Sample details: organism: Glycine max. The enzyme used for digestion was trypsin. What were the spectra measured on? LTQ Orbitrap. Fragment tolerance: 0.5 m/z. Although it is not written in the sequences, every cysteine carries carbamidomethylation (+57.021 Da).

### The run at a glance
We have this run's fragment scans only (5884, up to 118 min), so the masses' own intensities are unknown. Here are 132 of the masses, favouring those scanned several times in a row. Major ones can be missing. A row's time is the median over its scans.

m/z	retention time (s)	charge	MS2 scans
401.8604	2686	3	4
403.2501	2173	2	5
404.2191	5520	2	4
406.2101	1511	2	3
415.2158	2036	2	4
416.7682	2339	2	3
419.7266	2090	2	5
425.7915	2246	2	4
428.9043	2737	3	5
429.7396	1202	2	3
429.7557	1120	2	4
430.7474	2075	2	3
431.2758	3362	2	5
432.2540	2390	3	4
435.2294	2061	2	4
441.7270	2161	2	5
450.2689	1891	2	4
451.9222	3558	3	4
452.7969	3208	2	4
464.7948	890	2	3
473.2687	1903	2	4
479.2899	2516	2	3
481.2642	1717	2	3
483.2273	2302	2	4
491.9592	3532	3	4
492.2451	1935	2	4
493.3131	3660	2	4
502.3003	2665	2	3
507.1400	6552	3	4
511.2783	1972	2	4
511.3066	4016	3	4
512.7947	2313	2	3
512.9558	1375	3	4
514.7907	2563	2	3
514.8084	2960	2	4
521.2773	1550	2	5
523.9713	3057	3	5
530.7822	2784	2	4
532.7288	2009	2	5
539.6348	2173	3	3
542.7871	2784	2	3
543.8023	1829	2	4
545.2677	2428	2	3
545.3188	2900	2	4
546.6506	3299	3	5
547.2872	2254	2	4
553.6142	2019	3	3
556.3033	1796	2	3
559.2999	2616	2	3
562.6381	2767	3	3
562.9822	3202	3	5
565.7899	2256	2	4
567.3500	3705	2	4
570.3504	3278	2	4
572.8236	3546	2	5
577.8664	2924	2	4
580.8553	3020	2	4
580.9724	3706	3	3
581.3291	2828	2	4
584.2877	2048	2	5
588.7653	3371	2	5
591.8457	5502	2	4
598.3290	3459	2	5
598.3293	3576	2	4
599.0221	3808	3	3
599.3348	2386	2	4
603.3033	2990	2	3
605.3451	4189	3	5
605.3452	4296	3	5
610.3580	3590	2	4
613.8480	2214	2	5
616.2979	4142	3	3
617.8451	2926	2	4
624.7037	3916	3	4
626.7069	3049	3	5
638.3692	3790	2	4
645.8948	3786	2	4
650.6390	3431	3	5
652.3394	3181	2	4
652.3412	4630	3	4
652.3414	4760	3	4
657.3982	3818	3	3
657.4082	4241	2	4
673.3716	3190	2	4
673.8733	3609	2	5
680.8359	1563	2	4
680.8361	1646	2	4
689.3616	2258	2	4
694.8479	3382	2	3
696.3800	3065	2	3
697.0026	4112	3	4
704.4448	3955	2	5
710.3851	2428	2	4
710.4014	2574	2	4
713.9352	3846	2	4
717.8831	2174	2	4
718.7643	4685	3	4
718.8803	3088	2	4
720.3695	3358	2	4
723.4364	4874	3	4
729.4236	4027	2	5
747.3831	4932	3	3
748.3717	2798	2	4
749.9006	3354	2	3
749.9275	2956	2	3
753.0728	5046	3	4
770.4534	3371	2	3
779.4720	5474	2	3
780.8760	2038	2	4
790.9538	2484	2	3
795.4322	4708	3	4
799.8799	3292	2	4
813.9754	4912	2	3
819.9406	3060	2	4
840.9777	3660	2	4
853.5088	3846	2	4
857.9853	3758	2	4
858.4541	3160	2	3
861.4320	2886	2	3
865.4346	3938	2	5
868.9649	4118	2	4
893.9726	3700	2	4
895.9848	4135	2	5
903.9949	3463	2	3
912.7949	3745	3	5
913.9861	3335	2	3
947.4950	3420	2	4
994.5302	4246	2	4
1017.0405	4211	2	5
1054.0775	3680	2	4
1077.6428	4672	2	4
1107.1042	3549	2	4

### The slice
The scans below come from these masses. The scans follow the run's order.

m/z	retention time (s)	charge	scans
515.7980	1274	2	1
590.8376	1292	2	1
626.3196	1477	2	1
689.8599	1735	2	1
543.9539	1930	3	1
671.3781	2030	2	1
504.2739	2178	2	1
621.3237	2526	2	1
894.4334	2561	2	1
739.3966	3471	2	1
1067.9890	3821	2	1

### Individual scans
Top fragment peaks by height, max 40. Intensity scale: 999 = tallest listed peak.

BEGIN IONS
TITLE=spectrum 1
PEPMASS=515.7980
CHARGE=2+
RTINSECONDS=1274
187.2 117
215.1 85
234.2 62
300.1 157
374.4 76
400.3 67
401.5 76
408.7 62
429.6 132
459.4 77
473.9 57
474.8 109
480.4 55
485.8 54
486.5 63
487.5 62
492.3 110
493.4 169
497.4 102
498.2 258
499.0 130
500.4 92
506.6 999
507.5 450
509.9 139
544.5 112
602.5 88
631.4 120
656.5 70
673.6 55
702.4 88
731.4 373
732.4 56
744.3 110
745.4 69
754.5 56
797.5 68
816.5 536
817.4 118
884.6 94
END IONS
Proposed peptide: TLNAGQVISK
Reliability: almost certain
Assignments:
m/z 187.2: a2+
m/z 215.1: b2+
m/z 234.2: y2+
m/z 400.3: b4+
m/z 408.7: y8++
m/z 506.6: p-H2O++
m/z 631.4: y6+
m/z 656.5: a7+
m/z 702.4: y7+
m/z 797.5: b8+
m/z 816.5: y8+
m/z 817.4: y8+ isotope
m/z 884.6: b9+

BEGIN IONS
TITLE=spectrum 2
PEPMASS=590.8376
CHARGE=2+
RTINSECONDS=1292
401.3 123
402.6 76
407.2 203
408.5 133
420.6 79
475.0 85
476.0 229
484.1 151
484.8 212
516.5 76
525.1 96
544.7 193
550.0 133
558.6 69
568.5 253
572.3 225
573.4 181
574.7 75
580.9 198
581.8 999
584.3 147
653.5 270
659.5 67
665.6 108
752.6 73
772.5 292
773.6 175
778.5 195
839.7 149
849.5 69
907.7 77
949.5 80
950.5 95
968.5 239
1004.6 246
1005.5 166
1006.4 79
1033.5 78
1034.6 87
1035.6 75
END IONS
Proposed peptide: VLESVHIAANK
Reliability: almost certain
Assignments:
m/z 401.3: a4+
m/z 420.6: y8++
m/z 484.8: y9++
m/z 516.5: y5+
m/z 581.8: p-H2O++
m/z 653.5: y6+
m/z 665.6: b6+
m/z 752.6: y7+
m/z 778.5: b7+
m/z 839.7: y8+
m/z 849.5: b8+
m/z 950.5: y9-H2O+
m/z 968.5: y9+
m/z 1034.6: b10+

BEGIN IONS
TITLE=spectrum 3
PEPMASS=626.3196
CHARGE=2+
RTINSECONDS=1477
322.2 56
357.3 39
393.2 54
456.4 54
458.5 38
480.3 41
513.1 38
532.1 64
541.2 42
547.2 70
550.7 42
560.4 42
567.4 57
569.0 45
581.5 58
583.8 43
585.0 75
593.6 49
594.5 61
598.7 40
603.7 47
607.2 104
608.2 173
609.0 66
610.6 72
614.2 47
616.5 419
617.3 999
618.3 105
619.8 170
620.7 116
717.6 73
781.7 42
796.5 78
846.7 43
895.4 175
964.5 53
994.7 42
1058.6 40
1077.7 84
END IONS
Proposed peptide: GTVVVDNSSAFR
Reliability: almost certain
Assignments:
m/z 322.2: y2+
m/z 357.3: b4+
m/z 393.2: y3+
m/z 456.4: b5+
m/z 480.3: y4+
m/z 567.4: y5+
m/z 617.3: p-H2O++
m/z 796.5: y7+
m/z 895.4: y8+
m/z 994.7: y9+
m/z 1077.7: b11+

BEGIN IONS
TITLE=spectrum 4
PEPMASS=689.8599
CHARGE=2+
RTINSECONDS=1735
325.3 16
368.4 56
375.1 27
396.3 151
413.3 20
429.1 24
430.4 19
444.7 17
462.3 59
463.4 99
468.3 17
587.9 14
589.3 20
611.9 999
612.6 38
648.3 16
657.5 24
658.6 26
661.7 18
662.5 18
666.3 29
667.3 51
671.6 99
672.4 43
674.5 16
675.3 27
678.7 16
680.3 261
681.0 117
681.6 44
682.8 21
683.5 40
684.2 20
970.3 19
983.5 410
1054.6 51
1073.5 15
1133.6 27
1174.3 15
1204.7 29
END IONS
Proposed peptide: GVPAAPVTNYYAR
Reliability: almost certain
Assignments:
m/z 368.4: a5+
m/z 396.3: b5+
m/z 611.9: y11++
m/z 681.0: p-H2O++
m/z 983.5: y8+
m/z 1054.6: y9+
m/z 1133.6: b11+

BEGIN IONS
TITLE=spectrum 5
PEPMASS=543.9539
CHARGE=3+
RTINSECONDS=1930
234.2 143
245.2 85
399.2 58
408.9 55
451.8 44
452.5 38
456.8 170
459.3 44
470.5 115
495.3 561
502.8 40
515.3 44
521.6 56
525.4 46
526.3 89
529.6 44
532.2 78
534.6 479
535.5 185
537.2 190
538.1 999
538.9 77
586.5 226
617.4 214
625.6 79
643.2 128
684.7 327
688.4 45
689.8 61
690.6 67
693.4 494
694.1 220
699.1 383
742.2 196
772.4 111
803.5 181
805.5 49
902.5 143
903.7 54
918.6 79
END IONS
Proposed peptide: FPTLVTHQETLESK
Reliability: almost certain
Assignments:
m/z 234.2: y2+
m/z 245.2: b2+
m/z 408.9: y7-H2O++
m/z 459.3: b4+
m/z 495.3: y13+++
m/z 537.2: y9++
m/z 538.1: p-H2O+++
m/z 586.5: y10++
m/z 643.2: y11++
m/z 688.4: y6-H2O+
m/z 693.4: y12++
m/z 699.1: b12++
m/z 742.2: y13++ or b13++

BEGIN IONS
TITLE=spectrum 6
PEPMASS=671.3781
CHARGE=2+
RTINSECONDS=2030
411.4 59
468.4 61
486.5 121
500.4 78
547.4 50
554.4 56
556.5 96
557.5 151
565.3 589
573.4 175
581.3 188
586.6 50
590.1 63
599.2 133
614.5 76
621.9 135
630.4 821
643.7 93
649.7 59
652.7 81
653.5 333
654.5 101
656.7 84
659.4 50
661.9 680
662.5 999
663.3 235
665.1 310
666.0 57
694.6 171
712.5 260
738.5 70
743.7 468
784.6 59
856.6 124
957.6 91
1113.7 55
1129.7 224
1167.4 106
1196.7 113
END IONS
Proposed peptide: VLN[Deamidated]GTLLGGQNVR
Reliability: highly likely
Assignments:
m/z 468.4: b5-H2O+
m/z 486.5: b5+
m/z 556.5: y11-H2O++ or y5-NH3+
m/z 565.3: y11++
m/z 573.4: y5+
m/z 581.3: b6-H2O+
m/z 621.9: y12++
m/z 630.4: y6+
m/z 662.5: p-H2O++
m/z 694.6: b7-H2O+
m/z 712.5: b7+
m/z 743.7: y7+
m/z 856.6: y8+
m/z 957.6: y9+
m/z 1129.7: y11+

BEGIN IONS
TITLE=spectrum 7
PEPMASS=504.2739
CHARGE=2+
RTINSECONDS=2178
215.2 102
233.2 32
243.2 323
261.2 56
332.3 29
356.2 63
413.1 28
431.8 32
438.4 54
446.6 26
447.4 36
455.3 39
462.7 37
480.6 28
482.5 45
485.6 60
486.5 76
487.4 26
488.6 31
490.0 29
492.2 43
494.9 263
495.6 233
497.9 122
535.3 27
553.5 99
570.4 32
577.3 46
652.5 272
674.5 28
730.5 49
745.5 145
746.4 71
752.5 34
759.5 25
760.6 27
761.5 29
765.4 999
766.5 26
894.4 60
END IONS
Proposed peptide: IEIVDFSGK
Reliability: almost certain
Assignments:
m/z 215.2: a2+
m/z 243.2: b2+
m/z 356.2: b3+
m/z 455.3: b4+
m/z 495.6: p-H2O++
m/z 535.3: y5-H2O+
m/z 553.5: y5+
m/z 570.4: b5+
m/z 652.5: y6+
m/z 765.4: y7+
m/z 766.5: y7+ isotope
m/z 894.4: y8+

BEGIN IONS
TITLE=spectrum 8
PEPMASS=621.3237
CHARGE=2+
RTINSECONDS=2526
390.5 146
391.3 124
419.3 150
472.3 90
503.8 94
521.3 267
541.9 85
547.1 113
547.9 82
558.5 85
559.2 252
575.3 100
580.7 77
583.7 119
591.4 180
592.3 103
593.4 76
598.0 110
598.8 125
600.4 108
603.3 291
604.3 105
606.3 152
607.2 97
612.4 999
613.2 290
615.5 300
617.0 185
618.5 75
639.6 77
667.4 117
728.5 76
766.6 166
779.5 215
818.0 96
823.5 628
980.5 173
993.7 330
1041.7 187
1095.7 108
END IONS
Proposed peptide: FTGIGVYLEDK
Reliability: almost certain
Assignments:
m/z 419.3: b4+
m/z 575.3: b6+
m/z 612.4: p-H2O++
m/z 667.4: y5+
m/z 766.6: y6+
m/z 823.5: y7+
m/z 980.5: b9+
m/z 993.7: y9+
m/z 1095.7: b10+

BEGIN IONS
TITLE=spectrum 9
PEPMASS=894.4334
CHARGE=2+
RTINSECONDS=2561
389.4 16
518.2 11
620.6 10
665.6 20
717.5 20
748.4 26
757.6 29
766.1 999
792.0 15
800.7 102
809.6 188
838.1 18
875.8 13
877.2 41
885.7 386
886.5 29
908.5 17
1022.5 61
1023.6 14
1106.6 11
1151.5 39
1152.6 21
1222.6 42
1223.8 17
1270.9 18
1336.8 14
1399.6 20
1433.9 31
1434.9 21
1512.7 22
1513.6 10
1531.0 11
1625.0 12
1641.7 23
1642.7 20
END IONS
Proposed peptide: IGSPPNAENGWFEIEK
Reliability: almost certain
Assignments:
m/z 389.4: y3+
m/z 518.2: y4+
m/z 665.6: y5+
m/z 717.5: y12++
m/z 748.4: b8-H2O+
m/z 766.1: y13++
m/z 800.7: y14-H2O++
m/z 809.6: y14++
m/z 885.7: p-H2O++
m/z 908.5: y7+
m/z 1022.5: y8+
m/z 1023.6: y8+ isotope
m/z 1151.5: y9+
m/z 1152.6: y9+ isotope
m/z 1222.6: y10+
m/z 1223.8: y10+ isotope
m/z 1399.6: b13+
m/z 1433.9: y12+
m/z 1434.9: y12+ isotope
m/z 1641.7: b15+
m/z 1642.7: b15+ isotope

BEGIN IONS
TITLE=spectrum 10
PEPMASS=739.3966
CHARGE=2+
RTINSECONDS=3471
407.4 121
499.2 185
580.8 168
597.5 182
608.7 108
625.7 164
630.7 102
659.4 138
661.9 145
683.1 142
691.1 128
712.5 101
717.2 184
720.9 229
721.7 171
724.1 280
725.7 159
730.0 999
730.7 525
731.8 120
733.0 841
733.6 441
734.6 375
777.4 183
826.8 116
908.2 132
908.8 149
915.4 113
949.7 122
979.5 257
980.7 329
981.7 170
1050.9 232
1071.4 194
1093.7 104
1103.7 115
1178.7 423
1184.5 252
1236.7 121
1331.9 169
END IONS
Proposed peptide: IWQAAMQELLFK
Reliability: almost certain
Assignments:
m/z 407.4: y3+
m/z 499.2: b4+
m/z 730.0: p-H2O++
m/z 777.4: y6+
m/z 979.5: y8+
m/z 1071.4: b9+
m/z 1178.7: y10+
m/z 1184.5: b10+
m/z 1331.9: b11+

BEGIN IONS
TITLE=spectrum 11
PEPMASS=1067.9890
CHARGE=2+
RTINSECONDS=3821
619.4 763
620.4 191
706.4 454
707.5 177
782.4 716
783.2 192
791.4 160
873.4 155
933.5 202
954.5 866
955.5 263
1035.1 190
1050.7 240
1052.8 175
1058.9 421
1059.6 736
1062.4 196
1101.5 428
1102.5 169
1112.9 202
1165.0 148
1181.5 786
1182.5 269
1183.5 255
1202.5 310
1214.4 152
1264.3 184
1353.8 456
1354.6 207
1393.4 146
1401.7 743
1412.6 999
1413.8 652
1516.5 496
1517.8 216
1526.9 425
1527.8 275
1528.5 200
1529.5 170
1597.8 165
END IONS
Proposed peptide: FGWFANPITFGDYPESMR
Reliability: highly likely
Assignments:
m/z 619.4: y5+
m/z 620.4: y5+ isotope
m/z 706.4: b6-NH3+
m/z 707.5: b6-NH3+ isotope
m/z 782.4: y6+
m/z 783.2: y6+ isotope
m/z 933.5: b8+
m/z 954.5: y8+
m/z 955.5: y8+ isotope
m/z 1058.9: p-H2O++
m/z 1101.5: y9+
m/z 1102.5: y9+ isotope
m/z 1181.5: b10+
m/z 1182.5: b10+ isotope
m/z 1202.5: y10+
m/z 1353.8: b12+
m/z 1354.6: b12+ isotope
m/z 1412.6: y12+
m/z 1413.8: y12+ isotope
m/z 1516.5: b13+
m/z 1526.9: y13+
m/z 1527.8: y13+ isotope
m/z 1597.8: y14+

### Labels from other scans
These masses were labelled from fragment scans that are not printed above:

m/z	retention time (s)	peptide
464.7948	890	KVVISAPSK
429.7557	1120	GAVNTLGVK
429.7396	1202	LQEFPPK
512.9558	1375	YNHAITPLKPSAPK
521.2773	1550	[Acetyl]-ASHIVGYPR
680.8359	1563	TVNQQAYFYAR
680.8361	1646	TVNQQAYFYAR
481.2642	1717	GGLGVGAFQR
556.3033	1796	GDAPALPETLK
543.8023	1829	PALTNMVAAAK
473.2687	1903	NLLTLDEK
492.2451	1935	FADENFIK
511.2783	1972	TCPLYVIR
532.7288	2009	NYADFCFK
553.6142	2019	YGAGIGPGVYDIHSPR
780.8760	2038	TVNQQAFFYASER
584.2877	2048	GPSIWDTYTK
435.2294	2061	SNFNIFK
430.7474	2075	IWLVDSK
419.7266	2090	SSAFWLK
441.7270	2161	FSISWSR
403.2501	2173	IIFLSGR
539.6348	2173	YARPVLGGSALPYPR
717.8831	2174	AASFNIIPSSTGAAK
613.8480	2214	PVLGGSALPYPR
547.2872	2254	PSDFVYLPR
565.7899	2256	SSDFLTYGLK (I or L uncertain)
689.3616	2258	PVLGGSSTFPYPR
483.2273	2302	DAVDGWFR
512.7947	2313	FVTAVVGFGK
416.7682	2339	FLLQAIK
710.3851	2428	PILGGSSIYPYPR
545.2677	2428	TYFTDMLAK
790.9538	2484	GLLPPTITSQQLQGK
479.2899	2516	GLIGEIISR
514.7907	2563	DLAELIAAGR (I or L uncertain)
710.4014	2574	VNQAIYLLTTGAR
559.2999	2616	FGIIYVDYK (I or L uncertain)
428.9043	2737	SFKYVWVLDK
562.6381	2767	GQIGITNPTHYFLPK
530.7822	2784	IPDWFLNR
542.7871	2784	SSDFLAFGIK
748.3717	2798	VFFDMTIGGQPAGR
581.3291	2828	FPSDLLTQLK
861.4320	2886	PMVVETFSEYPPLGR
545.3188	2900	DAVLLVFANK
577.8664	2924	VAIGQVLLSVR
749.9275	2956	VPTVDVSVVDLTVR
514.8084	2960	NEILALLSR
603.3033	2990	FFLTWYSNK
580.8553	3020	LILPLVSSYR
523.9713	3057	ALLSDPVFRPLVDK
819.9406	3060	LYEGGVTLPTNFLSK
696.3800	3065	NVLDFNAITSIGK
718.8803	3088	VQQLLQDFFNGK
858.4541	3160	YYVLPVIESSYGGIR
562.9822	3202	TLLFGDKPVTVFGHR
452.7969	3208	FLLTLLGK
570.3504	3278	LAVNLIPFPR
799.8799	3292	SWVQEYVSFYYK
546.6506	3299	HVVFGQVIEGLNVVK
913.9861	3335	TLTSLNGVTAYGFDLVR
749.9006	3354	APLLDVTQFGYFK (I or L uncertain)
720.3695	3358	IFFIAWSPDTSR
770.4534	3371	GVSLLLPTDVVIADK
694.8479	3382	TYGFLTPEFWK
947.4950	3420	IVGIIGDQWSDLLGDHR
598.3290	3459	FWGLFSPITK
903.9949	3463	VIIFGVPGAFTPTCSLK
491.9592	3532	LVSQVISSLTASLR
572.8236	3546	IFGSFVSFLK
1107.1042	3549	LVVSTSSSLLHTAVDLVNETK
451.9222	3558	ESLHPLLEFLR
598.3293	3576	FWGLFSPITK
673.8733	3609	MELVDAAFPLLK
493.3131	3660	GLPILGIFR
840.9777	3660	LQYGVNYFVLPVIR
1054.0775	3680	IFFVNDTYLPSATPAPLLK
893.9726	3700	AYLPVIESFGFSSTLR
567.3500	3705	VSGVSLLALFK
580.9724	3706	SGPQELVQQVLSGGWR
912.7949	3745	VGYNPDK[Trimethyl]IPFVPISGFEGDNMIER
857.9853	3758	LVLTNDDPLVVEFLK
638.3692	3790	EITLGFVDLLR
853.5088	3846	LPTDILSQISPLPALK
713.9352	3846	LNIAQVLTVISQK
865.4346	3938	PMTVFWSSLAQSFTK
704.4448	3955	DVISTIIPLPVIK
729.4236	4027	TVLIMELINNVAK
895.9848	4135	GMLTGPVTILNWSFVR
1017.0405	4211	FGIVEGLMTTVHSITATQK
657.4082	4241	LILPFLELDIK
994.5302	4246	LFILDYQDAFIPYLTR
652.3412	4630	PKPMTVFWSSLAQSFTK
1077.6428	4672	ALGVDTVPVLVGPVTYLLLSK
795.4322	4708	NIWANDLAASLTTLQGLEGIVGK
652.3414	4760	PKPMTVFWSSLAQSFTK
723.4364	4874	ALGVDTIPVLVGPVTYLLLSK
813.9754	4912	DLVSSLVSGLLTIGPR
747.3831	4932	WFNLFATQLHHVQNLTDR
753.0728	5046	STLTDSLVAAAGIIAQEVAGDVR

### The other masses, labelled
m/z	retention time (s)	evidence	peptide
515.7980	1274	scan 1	TLNAGQVISK
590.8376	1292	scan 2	VLESVHIAANK
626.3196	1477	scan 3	GTVVVDNSSAFR
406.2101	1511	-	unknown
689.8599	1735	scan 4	GVPAAPVTNYYAR
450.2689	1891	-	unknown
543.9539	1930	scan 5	FPTLVTHQETLESK
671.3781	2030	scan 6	VLN[Deamidated]GTLLGGQNVR
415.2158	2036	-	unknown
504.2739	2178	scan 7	IEIVDFSGK
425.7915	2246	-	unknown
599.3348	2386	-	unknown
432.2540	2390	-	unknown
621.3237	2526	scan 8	FTGIGVYLEDK
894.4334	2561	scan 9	IGSPPNAENGWFEIEK
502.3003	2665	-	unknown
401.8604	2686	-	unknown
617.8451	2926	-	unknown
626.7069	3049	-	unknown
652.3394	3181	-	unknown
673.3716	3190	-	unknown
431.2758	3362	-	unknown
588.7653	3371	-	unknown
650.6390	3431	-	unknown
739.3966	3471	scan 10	IWQAAMQELLFK
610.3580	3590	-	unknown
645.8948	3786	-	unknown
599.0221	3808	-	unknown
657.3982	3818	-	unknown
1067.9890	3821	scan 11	FGWFANPITFGDYPESMR
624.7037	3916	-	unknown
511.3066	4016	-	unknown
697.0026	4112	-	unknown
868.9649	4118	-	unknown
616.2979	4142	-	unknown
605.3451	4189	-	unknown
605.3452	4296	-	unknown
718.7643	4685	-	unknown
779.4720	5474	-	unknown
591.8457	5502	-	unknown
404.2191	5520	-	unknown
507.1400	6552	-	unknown